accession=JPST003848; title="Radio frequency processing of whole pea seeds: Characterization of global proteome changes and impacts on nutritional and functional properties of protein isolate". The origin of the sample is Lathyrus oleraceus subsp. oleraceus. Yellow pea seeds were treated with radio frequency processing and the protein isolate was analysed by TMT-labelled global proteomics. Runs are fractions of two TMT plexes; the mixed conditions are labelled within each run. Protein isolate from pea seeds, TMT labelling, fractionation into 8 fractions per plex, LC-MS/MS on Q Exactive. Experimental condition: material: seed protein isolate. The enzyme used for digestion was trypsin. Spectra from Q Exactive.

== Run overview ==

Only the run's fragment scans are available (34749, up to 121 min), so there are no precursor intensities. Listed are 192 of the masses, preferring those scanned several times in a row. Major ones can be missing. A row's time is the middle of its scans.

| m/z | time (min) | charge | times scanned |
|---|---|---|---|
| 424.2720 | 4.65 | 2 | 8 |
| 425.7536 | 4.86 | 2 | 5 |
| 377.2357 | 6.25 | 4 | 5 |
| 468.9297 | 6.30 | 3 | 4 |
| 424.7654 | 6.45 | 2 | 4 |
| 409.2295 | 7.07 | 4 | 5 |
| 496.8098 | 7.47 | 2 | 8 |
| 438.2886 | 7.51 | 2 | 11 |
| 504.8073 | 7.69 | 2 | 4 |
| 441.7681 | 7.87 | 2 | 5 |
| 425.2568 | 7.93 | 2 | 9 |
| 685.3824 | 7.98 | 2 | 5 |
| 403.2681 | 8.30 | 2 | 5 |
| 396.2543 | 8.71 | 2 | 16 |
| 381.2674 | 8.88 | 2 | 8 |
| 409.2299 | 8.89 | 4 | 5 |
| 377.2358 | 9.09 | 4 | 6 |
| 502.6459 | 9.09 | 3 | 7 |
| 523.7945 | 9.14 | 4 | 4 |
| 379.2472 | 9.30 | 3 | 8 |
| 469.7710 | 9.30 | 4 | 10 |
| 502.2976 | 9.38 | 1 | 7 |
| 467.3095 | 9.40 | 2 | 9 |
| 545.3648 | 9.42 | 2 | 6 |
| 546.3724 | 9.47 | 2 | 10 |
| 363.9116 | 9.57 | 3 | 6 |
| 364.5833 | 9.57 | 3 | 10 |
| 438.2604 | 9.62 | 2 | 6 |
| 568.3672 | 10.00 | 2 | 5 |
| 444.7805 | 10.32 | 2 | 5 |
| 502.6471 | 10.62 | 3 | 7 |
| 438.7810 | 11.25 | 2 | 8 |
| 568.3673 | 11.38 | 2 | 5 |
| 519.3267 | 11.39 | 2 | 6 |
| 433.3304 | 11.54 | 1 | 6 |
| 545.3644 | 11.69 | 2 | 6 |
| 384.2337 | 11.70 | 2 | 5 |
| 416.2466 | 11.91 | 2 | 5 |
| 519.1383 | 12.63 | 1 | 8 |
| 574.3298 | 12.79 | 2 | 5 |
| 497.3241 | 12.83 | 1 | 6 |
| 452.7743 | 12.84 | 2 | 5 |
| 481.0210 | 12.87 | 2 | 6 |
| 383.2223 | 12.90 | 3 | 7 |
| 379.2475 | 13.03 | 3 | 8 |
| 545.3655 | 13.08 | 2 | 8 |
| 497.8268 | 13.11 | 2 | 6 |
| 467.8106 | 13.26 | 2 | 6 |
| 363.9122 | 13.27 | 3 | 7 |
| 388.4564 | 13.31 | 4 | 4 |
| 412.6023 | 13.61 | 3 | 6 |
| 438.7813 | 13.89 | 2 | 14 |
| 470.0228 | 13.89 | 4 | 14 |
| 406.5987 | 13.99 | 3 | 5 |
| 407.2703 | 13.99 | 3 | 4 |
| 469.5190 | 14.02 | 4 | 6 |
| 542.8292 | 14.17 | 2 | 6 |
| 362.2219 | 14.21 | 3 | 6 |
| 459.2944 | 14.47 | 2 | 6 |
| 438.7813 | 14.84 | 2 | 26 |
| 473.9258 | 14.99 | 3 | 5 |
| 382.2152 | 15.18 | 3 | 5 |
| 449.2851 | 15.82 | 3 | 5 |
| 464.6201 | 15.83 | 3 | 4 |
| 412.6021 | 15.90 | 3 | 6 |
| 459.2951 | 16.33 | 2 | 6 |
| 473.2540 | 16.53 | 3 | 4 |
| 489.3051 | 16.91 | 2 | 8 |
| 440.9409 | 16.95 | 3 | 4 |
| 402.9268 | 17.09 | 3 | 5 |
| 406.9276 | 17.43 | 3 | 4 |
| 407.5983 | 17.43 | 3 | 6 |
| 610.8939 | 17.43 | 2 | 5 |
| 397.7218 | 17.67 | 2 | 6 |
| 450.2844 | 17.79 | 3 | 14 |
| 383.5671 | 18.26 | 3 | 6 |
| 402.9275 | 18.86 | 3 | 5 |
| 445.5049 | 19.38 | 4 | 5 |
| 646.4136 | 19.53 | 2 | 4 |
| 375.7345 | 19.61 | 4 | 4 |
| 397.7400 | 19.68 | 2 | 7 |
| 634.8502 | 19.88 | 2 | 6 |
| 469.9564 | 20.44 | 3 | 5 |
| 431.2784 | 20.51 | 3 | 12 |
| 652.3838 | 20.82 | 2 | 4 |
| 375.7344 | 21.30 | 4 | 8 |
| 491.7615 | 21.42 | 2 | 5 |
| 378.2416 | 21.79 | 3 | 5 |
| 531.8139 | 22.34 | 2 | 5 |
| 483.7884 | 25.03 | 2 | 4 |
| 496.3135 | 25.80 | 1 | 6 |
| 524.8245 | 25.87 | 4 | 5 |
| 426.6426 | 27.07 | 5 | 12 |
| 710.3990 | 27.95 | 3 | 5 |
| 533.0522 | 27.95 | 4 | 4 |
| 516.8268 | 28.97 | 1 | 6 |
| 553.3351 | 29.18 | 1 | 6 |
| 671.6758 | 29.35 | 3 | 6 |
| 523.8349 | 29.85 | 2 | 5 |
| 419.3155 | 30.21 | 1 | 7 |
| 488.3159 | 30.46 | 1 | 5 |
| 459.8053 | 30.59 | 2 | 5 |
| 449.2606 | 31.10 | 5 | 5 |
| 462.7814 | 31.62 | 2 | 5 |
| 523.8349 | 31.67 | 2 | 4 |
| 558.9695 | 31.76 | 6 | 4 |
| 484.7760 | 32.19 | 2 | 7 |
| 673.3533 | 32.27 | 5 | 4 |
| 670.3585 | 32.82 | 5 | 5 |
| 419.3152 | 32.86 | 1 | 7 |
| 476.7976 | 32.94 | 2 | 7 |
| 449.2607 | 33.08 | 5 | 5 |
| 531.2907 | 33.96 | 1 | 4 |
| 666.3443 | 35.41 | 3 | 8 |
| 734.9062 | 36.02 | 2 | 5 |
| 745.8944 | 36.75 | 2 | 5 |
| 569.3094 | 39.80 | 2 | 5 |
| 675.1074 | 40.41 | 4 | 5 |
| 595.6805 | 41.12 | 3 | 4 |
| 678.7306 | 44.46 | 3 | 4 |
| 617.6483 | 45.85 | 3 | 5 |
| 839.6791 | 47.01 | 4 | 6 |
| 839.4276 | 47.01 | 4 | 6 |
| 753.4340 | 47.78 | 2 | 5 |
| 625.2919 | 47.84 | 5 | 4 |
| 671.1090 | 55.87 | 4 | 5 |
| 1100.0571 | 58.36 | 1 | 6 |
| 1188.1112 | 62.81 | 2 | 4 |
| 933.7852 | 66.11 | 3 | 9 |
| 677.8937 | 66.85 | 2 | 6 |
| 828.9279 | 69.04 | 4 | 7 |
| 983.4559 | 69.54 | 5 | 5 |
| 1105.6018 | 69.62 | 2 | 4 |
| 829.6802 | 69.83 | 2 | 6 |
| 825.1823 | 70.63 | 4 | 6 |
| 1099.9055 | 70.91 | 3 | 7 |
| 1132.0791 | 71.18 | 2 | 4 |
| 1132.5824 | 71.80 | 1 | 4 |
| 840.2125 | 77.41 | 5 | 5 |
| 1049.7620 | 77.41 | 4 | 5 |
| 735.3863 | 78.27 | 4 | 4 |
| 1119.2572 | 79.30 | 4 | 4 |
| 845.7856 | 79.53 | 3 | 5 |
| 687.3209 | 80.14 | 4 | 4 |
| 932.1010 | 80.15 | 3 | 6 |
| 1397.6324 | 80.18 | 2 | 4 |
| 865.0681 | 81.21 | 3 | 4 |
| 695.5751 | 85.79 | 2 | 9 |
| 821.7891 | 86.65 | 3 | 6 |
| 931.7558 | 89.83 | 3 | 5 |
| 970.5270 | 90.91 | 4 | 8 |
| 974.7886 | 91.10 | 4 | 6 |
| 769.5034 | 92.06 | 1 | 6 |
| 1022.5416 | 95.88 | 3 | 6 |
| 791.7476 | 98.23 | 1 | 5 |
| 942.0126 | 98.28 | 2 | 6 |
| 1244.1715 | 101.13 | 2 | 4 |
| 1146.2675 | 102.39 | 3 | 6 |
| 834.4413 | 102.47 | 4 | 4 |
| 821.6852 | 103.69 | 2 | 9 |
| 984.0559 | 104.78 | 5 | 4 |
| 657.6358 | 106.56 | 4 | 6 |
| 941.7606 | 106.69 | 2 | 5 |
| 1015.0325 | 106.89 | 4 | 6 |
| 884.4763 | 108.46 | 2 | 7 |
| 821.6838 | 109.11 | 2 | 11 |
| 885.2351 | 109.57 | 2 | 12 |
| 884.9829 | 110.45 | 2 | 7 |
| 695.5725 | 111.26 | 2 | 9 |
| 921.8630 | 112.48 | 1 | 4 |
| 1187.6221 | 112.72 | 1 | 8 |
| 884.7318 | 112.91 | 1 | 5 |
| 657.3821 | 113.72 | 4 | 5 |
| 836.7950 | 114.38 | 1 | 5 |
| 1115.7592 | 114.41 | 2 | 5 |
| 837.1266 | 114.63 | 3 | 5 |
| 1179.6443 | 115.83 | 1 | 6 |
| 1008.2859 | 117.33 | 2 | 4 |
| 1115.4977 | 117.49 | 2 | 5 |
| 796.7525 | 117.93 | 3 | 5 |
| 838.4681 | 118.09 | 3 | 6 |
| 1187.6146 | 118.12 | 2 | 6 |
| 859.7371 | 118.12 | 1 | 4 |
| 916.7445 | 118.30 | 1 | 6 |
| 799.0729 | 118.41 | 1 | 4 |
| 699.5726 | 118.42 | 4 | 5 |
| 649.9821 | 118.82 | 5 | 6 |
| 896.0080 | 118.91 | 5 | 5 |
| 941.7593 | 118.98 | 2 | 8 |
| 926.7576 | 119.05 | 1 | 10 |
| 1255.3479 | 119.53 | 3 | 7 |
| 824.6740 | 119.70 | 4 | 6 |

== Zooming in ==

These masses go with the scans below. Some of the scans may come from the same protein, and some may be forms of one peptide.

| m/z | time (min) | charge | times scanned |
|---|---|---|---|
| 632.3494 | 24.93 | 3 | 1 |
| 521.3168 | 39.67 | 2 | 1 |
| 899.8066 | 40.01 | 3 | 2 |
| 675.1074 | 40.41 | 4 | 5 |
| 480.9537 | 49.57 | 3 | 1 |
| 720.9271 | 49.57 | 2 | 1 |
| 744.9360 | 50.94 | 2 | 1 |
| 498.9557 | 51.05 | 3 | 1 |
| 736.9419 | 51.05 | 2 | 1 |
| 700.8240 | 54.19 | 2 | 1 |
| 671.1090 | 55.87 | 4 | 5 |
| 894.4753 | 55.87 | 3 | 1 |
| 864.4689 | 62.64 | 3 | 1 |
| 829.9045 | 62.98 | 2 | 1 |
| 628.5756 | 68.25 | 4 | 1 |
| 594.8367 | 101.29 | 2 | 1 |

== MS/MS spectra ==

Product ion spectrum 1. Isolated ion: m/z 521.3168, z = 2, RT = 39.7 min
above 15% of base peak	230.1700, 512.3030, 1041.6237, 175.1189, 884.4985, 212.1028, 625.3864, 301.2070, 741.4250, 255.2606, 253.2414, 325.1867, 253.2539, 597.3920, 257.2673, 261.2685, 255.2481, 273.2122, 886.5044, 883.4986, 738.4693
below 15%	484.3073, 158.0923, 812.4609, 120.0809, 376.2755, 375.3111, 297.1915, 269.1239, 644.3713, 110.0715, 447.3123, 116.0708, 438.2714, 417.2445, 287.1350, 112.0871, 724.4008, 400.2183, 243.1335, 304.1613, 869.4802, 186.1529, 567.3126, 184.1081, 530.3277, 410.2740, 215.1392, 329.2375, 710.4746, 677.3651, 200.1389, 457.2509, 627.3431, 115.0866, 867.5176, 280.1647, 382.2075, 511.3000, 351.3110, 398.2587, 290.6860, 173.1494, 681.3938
Interpretation: (+229.16)-APNILER (prob. 0.99)
Peak annotations:
112.0871  immonium R-NH3
158.0923  y1-NH3
175.1189  y1
230.1700  whole tag
273.2122  a1
287.1350  y2-NH3
301.2070  b1
304.1613  y2
325.1867  internal-PNI
398.2587  b2
400.2183  y3-NH3
417.2445  y3
438.2714  internal-PNIL
484.3073  a3
512.3030  b3
530.3277  y4
567.3126  internal-PNILE
597.3920  a4
625.3864  b4
627.3431  y5-NH3
644.3713  y5
710.4746  a5
724.4008  y6-NH3
738.4693  b5
741.4250  y6
867.5176  b6
1041.6237  prec

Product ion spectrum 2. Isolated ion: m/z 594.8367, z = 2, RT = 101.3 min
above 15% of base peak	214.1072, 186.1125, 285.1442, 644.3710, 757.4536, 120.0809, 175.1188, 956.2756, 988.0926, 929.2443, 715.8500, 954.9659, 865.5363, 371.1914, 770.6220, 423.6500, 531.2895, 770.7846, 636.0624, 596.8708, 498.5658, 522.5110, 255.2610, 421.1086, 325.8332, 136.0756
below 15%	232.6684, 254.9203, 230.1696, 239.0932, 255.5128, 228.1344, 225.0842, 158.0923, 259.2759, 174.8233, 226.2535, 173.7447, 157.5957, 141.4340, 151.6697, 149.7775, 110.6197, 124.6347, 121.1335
Interpretation: no reliable match

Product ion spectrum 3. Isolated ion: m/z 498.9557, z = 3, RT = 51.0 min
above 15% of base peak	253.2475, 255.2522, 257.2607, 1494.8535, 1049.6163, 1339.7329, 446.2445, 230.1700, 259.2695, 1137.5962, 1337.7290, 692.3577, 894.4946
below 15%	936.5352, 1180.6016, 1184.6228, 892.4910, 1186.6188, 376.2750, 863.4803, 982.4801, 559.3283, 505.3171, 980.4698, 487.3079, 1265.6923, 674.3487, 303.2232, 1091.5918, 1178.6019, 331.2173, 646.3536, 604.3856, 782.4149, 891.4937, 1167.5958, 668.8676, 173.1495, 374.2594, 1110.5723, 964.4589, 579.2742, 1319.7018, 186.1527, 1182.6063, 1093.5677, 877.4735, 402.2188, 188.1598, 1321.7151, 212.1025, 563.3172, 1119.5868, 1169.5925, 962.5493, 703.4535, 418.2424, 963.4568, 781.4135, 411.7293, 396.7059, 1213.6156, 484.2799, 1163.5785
Interpretation: not identified

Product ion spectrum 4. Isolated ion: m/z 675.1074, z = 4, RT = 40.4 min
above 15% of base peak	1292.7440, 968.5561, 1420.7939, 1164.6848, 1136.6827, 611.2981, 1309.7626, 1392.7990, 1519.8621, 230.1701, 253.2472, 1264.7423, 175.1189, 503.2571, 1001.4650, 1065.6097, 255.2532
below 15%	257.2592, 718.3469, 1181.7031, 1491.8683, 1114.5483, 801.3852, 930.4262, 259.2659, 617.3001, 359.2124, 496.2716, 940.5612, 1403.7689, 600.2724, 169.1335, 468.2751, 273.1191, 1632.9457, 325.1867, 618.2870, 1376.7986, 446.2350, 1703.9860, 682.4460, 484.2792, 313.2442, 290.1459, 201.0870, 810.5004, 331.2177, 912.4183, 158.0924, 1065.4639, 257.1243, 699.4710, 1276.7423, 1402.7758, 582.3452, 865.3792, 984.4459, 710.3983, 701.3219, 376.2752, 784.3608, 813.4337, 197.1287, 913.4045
Interpretation: (+229.16)-EHDK(+229.16)PVQQVIAEM(+15.99)TNGGVDR (prob. 0.99)
Peak annotations:
158.0924  y1-NH3
169.1335  internal-PV-CO
175.1189  y1
197.1287  internal-PV
201.0870  internal-AE
230.1701  whole tag
257.1243  internal-QQ
273.1191  y2-NH3
290.1459  y2
325.1867  internal-PVQ
331.2177  a1
359.2124  b1
446.2350  y4
468.2751  a2
496.2716  b2
503.2571  y5
600.2724  y6-NH3
611.2981  b3
617.3001  y6
682.4460  internal-K(+229.16)PVQ
701.3219  y7-NH3
718.3469  y7
801.3852  y8-CH4SO
865.3792  y8
930.4262  y9-CH4SO
940.5612  a4
968.5561  b4
1001.4650  y10-CH4SO
1065.4639  y10
1065.6097  b5
1114.5483  y11-CH4SO
1136.6827  a6
1164.6848  b6
1264.7423  a7
1292.7440  b7
1392.7990  a8
1402.7758  b8-H2O
1403.7689  b8-NH3
1420.7939  b8
1491.8683  a9
1519.8621  b9
1632.9457  b10
1703.9860  b11

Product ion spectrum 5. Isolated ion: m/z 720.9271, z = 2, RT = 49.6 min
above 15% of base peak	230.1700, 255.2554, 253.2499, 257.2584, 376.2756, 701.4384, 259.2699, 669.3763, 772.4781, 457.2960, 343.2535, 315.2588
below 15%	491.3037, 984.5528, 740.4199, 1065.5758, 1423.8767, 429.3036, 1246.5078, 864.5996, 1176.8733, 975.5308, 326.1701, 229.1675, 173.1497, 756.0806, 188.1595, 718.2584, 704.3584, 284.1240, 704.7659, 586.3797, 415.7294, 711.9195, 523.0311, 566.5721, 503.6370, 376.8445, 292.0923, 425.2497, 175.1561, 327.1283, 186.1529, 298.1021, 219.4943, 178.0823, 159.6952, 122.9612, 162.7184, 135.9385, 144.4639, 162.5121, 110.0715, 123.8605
Interpretation: (+229.16)-INPDAPLDK(+229.16) (prob. 0.99)
Peak annotations:
230.1700  whole tag
284.1240  internal-PDA
315.2588  a1
326.1701  internal-PLD
327.1283  internal-NPD
343.2535  b1
376.2756  y1
429.3036  a2
457.2960  b2
491.3037  y2
586.3797  y3-H2O
669.3763  b4
701.4384  y4
711.9195  prec-H2O++
740.4199  b5
772.4781  y5
984.5528  y7
1065.5758  b8

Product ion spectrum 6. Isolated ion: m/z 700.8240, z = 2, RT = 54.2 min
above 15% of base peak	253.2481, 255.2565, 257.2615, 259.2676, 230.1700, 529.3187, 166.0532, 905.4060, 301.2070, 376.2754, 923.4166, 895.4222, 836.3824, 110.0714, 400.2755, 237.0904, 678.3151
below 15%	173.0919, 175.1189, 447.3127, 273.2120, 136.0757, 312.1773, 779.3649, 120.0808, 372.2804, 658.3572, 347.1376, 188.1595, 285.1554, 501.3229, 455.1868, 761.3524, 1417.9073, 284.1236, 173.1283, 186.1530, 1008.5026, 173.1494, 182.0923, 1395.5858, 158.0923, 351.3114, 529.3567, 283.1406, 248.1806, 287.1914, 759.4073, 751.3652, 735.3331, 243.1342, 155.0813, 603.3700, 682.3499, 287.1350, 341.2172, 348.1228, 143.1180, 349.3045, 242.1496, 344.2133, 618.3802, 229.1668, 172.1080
Interpretation: [+229.1629]-AVEC[+45.9877]TGSIQAM[+15.9949] (prob. 0.90)
Peak annotations:
166.0532  y1
173.0919  y2-CH4SO
230.1700  whole tag
237.0904  y2
273.2120  a1
301.2070  b1
347.1376  y3-H2O
348.1228  y3-NH3
372.2804  a2
400.2755  b2
501.3229  a3
529.3187  b3
678.3151  b4
751.3652  a5
761.3524  b5-H2O
779.3649  b5
836.3824  b6
895.4222  a7
905.4060  b7-H2O
923.4166  b7

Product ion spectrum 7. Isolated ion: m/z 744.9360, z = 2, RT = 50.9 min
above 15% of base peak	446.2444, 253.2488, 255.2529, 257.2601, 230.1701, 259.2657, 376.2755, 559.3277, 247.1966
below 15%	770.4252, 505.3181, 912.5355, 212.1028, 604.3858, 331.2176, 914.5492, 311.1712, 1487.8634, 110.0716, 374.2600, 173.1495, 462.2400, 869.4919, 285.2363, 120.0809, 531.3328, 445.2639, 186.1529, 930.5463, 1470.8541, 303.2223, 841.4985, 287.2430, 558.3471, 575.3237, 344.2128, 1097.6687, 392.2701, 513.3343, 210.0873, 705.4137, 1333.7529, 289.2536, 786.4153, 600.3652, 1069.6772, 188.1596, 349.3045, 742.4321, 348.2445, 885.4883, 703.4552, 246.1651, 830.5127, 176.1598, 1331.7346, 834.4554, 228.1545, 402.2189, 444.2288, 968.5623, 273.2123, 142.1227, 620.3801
Interpretation: (+229.16)-TDLP(+15.99)NVVEK(+229.16) (prob. 0.70)
Peak annotations:
230.1701  whole tag
303.2223  a1
331.2176  b1
376.2755  y1
446.2444  b2
505.3181  y2
531.3328  a3
559.3277  b3
604.3858  y3
703.4552  y4
786.4153  b5
885.4883  b6
912.5355  y6-H2O
930.5463  y6

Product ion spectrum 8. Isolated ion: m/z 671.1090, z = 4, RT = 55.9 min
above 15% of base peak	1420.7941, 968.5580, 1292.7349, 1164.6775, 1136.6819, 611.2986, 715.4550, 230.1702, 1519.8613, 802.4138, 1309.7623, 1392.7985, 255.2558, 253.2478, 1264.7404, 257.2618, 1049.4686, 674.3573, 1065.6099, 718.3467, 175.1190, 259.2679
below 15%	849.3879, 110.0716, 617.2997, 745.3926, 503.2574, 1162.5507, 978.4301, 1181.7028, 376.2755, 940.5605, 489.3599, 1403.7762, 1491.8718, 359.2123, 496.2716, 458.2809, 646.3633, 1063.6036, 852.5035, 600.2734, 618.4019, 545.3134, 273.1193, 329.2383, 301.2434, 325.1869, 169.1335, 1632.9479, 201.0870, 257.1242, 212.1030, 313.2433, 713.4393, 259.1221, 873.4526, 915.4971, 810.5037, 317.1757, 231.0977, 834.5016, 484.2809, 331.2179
Against scan 4, the neutral mass is about 15.99 Da lighter. The peaks in common include scan 4's b7, b8, b9, b10, y1, y5, y6 and y7. Moved by the same mass: that scan's y8 to 849.3879, y10 to 1049.4686.
Interpretation: (+229.16)-EHDK(+229.16)PVQQVIAEMTNGGVDR (prob. 0.99)
Peak annotations:
110.0716  immonium H
175.1190  y1
201.0870  internal-AE
230.1702  whole tag
257.1242  internal-QQ
273.1193  y2-NH3
325.1869  internal-PVQ
331.2179  a1
359.2123  b1
496.2716  b2
503.2574  y5
600.2734  y6-NH3
611.2986  b3
617.2997  y6
718.3467  y7
849.3879  y8
852.5035  b11++
940.5605  a4
968.5580  b4
978.4301  y9
1049.4686  y10
1065.6099  b5
1136.6819  a6
1162.5507  y11
1164.6775  b6
1264.7404  a7
1292.7349  b7
1392.7985  a8
1403.7762  b8-NH3
1420.7941  b8
1491.8718  a9
1519.8613  b9
1632.9479  b10

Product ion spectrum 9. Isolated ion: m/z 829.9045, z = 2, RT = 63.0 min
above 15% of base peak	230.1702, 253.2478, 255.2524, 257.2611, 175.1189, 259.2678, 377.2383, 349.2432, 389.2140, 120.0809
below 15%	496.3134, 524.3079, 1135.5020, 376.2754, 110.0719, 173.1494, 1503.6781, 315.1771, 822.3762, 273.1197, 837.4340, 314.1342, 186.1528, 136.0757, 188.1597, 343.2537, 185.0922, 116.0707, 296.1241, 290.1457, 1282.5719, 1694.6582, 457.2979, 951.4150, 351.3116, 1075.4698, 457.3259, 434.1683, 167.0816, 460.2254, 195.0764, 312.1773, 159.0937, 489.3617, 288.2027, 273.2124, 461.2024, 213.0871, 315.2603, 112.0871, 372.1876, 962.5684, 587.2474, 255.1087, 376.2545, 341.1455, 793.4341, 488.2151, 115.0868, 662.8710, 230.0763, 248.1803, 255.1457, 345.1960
Interpretation: (+229.16)-FFPSEFGNDVDR (prob. 0.99)
Peak annotations:
112.0871  immonium R-NH3
120.0809  immonium F
175.1189  y1
230.1702  whole tag
273.1197  y2-NH3
290.1457  y2
296.1241  internal-PSE-H2O
314.1342  internal-PSE
349.2432  a1
372.1876  y3-NH3
377.2383  b1
389.2140  y3
434.1683  internal-FGND
461.2024  internal-FPSE
496.3134  a2
524.3079  b2
822.3762  y7
837.4340  b5
951.4150  y8
1135.5020  y10
1282.5719  y11

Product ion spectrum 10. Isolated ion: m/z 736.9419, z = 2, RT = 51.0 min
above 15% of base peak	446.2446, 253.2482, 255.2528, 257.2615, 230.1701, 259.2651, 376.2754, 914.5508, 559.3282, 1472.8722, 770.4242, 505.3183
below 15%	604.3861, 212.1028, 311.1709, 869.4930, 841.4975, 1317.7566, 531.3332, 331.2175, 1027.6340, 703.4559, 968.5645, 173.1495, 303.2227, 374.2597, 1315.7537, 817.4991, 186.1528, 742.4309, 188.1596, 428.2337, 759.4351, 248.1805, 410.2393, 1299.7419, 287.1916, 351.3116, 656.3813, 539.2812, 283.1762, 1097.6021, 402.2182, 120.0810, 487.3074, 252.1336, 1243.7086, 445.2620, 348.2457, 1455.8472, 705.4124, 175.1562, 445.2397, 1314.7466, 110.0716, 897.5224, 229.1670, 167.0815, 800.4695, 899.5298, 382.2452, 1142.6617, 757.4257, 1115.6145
Interpretation: (+229.16)-TDLPNVVEK(+229.16) (prob. 0.99)
Peak annotations:
212.1028  internal-PN
230.1701  whole tag
303.2227  a1
311.1709  internal-PNV
331.2175  b1
376.2754  y1
410.2393  internal-PNVV
428.2337  b2-H2O
446.2446  b2
487.3074  y2-H2O
505.3183  y2
531.3332  a3
539.2812  internal-PNVVE
559.3282  b3
604.3861  y3
656.3813  b4
703.4559  y4
742.4309  a5
770.4242  b5
800.4695  y5-NH3
817.4991  y5
841.4975  a6
869.4930  b6
897.5224  y6-NH3
914.5508  y6
968.5645  b7
1027.6340  y7
1097.6021  b8
1142.6617  y8
1472.8722  prec

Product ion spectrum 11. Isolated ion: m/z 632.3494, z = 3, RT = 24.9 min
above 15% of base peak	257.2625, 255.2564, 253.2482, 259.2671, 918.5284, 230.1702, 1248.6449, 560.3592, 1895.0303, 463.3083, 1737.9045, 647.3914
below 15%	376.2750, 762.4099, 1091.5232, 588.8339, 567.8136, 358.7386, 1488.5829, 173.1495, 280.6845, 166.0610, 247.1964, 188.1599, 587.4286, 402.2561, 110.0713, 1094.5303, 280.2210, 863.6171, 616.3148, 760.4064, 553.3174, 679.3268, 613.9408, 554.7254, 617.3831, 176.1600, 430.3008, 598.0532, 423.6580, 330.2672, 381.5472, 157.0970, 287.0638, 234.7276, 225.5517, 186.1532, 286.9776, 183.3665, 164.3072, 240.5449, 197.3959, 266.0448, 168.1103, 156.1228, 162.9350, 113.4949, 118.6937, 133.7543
Interpretation: (+229.16)-K(+229.16)ESDTNDSPSK(+229.16) (prob. 0.99)
Peak annotations:
230.1702  whole tag
280.6845  y3++
358.7386  b2++
376.2750  y1
402.2561  b3++
463.3083  y2
560.3592  y3
587.4286  b1
616.3148  b7-NH3++
647.3914  y4
918.5284  b4
1248.6449  b7
1895.0303  prec

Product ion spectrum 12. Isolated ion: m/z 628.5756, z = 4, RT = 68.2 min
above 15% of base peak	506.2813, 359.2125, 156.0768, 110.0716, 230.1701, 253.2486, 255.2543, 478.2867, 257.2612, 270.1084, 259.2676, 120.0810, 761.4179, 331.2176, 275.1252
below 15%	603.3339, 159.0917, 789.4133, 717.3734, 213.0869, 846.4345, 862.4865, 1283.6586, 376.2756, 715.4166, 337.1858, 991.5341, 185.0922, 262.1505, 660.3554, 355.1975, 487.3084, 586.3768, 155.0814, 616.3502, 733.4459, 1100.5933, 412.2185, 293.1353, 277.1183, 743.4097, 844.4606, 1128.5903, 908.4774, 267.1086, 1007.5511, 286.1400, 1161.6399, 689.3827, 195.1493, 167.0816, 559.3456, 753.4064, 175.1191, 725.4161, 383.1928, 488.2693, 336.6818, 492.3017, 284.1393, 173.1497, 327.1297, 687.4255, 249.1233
Interpretation: (+229.16)-EFPWGPDGLFEVK(+229.16)EEHH (prob. 0.99)
Peak annotations:
110.0716  immonium H
120.0810  immonium F
155.0814  internal-GP
156.0768  y1
159.0917  immonium W
185.0922  internal-PD-CO
213.0869  internal-PD
230.1701  whole tag
249.1233  internal-FE-CO
267.1086  y4-H2O++
270.1084  internal-GPD
275.1252  y2-H2O
277.1183  internal-FE
284.1393  internal-PW
286.1400  internal-DGL
293.1353  y2
327.1297  internal-GPDG
331.2176  a1
359.2125  b1
383.1928  internal-PDGL
478.2867  a2
487.3084  internal-K(+229.16)E
488.2693  b2-H2O
506.2813  b2
586.3768  internal-EVK(+229.16)
603.3339  b3
616.3502  internal-K(+229.16)EE
715.4166  internal-EVK(+229.16)E
733.4459  internal-FEVK(+229.16)
753.4064  internal-K(+229.16)EEH
761.4179  a4
789.4133  b4
846.4345  b5
908.4774  y5
1007.5511  y6
1283.6586  y8

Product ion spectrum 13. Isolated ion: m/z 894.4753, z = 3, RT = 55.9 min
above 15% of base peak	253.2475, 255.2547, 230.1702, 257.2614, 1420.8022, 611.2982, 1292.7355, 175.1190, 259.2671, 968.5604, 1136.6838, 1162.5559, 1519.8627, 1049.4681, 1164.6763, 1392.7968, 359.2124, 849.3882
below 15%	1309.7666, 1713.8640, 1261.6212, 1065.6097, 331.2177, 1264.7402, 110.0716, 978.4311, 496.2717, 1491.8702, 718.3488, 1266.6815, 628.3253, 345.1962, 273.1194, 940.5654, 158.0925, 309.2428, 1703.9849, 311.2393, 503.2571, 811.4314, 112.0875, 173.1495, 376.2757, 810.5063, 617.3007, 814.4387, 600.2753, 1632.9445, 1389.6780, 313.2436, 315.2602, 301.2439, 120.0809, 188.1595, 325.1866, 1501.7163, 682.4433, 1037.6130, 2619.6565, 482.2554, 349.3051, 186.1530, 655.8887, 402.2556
Interpretation: (+229.16)-DHEK(+229.16)PVQQVIAEMTNGGVDR (prob. 0.80) or (+229.16)-EHDK(+229.16)PVQQVIAEMTNGGVDR (prob. 0.10)
Peak annotations (first sequence):
110.0716  immonium H
112.0875  immonium R-NH3
158.0925  y1-NH3
175.1190  y1
230.1702  whole tag
273.1194  y2-NH3
325.1866  internal-PVQ
345.1962  b1
482.2554  b2
503.2571  y5
600.2753  y6-NH3
611.2982  b3
617.3007  y6
682.4433  internal-K(+229.16)PVQ
718.3488  y7
849.3882  y8
940.5654  a4
968.5604  b4
978.4311  y9
1037.6130  a5
1049.4681  y10
1065.6097  b5
1136.6838  a6
1162.5559  y11
1164.6763  b6
1261.6212  y12
1264.7402  a7
1292.7355  b7
1389.6780  y13
1392.7968  a8
1420.8022  b8
1491.8702  a9
1519.8627  b9
1632.9445  b10
1703.9849  b11
1713.8640  y16

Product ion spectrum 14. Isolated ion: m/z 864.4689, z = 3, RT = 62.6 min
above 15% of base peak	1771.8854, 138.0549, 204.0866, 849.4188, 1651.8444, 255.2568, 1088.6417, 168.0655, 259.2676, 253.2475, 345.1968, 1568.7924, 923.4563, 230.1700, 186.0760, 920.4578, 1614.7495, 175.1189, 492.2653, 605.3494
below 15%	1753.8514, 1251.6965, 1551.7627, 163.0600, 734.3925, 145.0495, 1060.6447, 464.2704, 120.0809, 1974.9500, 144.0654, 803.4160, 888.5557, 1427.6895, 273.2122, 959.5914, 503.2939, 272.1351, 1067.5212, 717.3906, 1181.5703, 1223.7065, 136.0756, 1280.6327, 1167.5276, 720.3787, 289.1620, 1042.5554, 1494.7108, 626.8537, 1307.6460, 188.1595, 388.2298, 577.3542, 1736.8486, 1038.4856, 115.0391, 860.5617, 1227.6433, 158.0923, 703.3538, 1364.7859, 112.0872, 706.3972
Interpretation: (+229.16)-K(+229.16)TAEAEYLANPLDVDNLTR (prob. 0.90)
Peak annotations:
112.0872  immonium R-NH3
136.0756  immonium Y
158.0923  y1-NH3
175.1189  y1
230.1700  whole tag
503.2939  y4
717.3906  y6
860.5617  a4
888.5557  b4
959.5914  b5
1042.5554  y9
1060.6447  a6
1088.6417  b6
1223.7065  a7
1227.6433  y11
1251.6965  b7
1364.7859  b8

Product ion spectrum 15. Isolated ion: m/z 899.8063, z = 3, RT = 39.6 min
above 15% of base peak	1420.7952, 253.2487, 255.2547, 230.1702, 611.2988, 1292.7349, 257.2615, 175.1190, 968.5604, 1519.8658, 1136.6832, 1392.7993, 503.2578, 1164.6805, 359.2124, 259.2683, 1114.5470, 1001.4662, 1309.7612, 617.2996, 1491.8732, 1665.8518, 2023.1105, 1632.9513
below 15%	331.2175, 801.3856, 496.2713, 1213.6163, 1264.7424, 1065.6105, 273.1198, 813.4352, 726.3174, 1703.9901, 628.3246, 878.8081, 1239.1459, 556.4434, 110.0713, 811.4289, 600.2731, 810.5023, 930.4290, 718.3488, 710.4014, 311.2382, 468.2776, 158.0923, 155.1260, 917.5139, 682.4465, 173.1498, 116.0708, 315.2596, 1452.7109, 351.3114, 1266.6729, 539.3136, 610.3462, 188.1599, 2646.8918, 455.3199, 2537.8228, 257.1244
The same neutral mass as scan 4, at another charge. The peaks in common include that scan's b8, b9, b10, b11, y1, y5, y6 and y7.
Interpretation: (+229.16)-EHDK(+229.16)PVQQVIAEM(+15.99)TNGGVDR (prob. 0.99)
Peak annotations:
110.0713  immonium H
158.0923  y1-NH3
175.1190  y1
230.1702  whole tag
257.1244  internal-QQ
273.1198  y2-NH3
331.2175  a1
359.2124  b1
455.3199  internal-K(+229.16)P
468.2776  a2
496.2713  b2
503.2578  y5
600.2731  y6-NH3
611.2988  b3
617.2996  y6
682.4465  internal-K(+229.16)PVQ
718.3488  y7
801.3856  y8-CH4SO
930.4290  y9-CH4SO
968.5604  b4
1001.4662  y10-CH4SO
1065.6105  b5
1114.5470  y11-CH4SO
1136.6832  a6
1164.6805  b6
1213.6163  y12-CH4SO
1264.7424  a7
1292.7349  b7
1392.7993  a8
1420.7952  b8
1491.8732  a9
1519.8658  b9
1632.9513  b10
1665.8518  y16-CH4SO
1703.9901  b11
2023.1105  y17-CH4SO

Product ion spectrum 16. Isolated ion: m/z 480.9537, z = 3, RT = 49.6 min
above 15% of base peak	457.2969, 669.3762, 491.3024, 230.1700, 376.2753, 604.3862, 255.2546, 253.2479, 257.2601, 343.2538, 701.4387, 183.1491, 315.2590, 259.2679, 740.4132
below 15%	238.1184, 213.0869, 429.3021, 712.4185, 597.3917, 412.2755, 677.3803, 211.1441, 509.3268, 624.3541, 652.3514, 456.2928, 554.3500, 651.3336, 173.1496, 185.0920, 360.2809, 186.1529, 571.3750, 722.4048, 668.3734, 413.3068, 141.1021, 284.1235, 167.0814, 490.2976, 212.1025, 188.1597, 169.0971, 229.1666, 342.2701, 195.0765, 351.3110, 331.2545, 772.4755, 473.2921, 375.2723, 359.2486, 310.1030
The same neutral mass as scan 5, at another charge and at about the same time. Recurring here: scan 5's b1, b2, b4, b5, y1, y2, y4 and y5.
Interpretation: (+229.16)-INPDAPLDK(+229.16) (prob. 0.99)
Peak annotations:
141.1021  internal-AP-CO
169.0971  internal-AP
183.1491  internal-PL-CO
185.0920  internal-PD-CO
211.1441  internal-PL
212.1025  internal-NP
213.0869  internal-PD
230.1700  whole tag
284.1235  internal-PDA
315.2590  a1
343.2538  b1
359.2486  y1-NH3
376.2753  y1
429.3021  a2
457.2969  b2
473.2921  y2-H2O
491.3024  y2
554.3500  b3
604.3862  y3
652.3514  b4-NH3
669.3762  b4
701.4387  y4
712.4185  a5
722.4048  b5-H2O
740.4132  b5
772.4755  y5

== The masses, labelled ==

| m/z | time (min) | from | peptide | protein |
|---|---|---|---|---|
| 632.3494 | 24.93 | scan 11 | (+229.16)-K(+229.16)ESDTNDSPSK(+229.16) | Uncharacterized protein (A0A9D4XJL4) |
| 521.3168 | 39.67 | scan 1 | (+229.16)-APNILER | Uncharacterized protein (A0A9D4XJL4) |
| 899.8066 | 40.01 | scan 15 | (+229.16)-EHDK(+229.16)PVQQVIAEM(+15.99)TNGGVDR | Alcohol dehydrogenase 1 (P12886) |
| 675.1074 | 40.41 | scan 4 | (+229.16)-EHDK(+229.16)PVQQVIAEM(+15.99)TNGGVDR | Alcohol dehydrogenase 1 (P12886) |
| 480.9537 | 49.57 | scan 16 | (+229.16)-INPDAPLDK(+229.16) | Alcohol dehydrogenase 1 (P12886) |
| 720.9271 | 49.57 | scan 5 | (+229.16)-INPDAPLDK(+229.16) | Alcohol dehydrogenase 1 (P12886) |
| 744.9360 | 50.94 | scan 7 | (+229.16)-TDLP(+15.99)NVVEK(+229.16) (uncertain) | Alcohol dehydrogenase 1 (P12886), if the peptide is right |
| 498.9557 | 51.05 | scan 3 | unknown | - |
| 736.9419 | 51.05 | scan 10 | (+229.16)-TDLPNVVEK(+229.16) | Alcohol dehydrogenase 1 (P12886) |
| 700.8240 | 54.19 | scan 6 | [+229.1629]-AVEC[+45.9877]TGSIQAM[+15.9949] | Alcohol dehydrogenase 1 (P12886) |
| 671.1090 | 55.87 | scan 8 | (+229.16)-EHDK(+229.16)PVQQVIAEMTNGGVDR | Alcohol dehydrogenase 1 (P12886) |
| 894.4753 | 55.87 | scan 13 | (+229.16)-DHEK(+229.16)PVQQVIAEMTNGGVDR (uncertain) | a variant or close relative of Alcohol dehydrogenase 1 (P12886), if the peptide is right |
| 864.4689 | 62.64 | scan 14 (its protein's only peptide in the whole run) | (+229.16)-K(+229.16)TAEAEYLANPLDVDNLTR | Mitochondrial import receptor subunit tom20 (A0A9D5GWG0) (rests on one peptide) |
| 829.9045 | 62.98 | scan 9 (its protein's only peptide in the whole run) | (+229.16)-FFPSEFGNDVDR | Phenylcoumaran benzylic ether reductase Betv6 (A0A9D5ACK1) (rests on one peptide) |
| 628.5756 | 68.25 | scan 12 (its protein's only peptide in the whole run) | (+229.16)-EFPWGPDGLFEVK(+229.16)EEHH | Cytochrome c oxidase subunit 6A (A0A9D5AMQ1) (rests on one peptide) |
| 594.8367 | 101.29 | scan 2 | unknown | - |

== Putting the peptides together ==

- Scans 1 and 11: 2 peptides of Uncharacterized protein (KIW84_045845, A0A9D4XJL4). These scans cover residues 19-25 and 86-96 of its 96 residues.
- Scans 4, 5, 6, 8, 10, 15 and 16: 4 peptides of Alcohol dehydrogenase 1 (P12886). These scans cover residues 164-172, 249-279 and 330-338 of its 380 residues. Scans 7 and 13 may belong here too.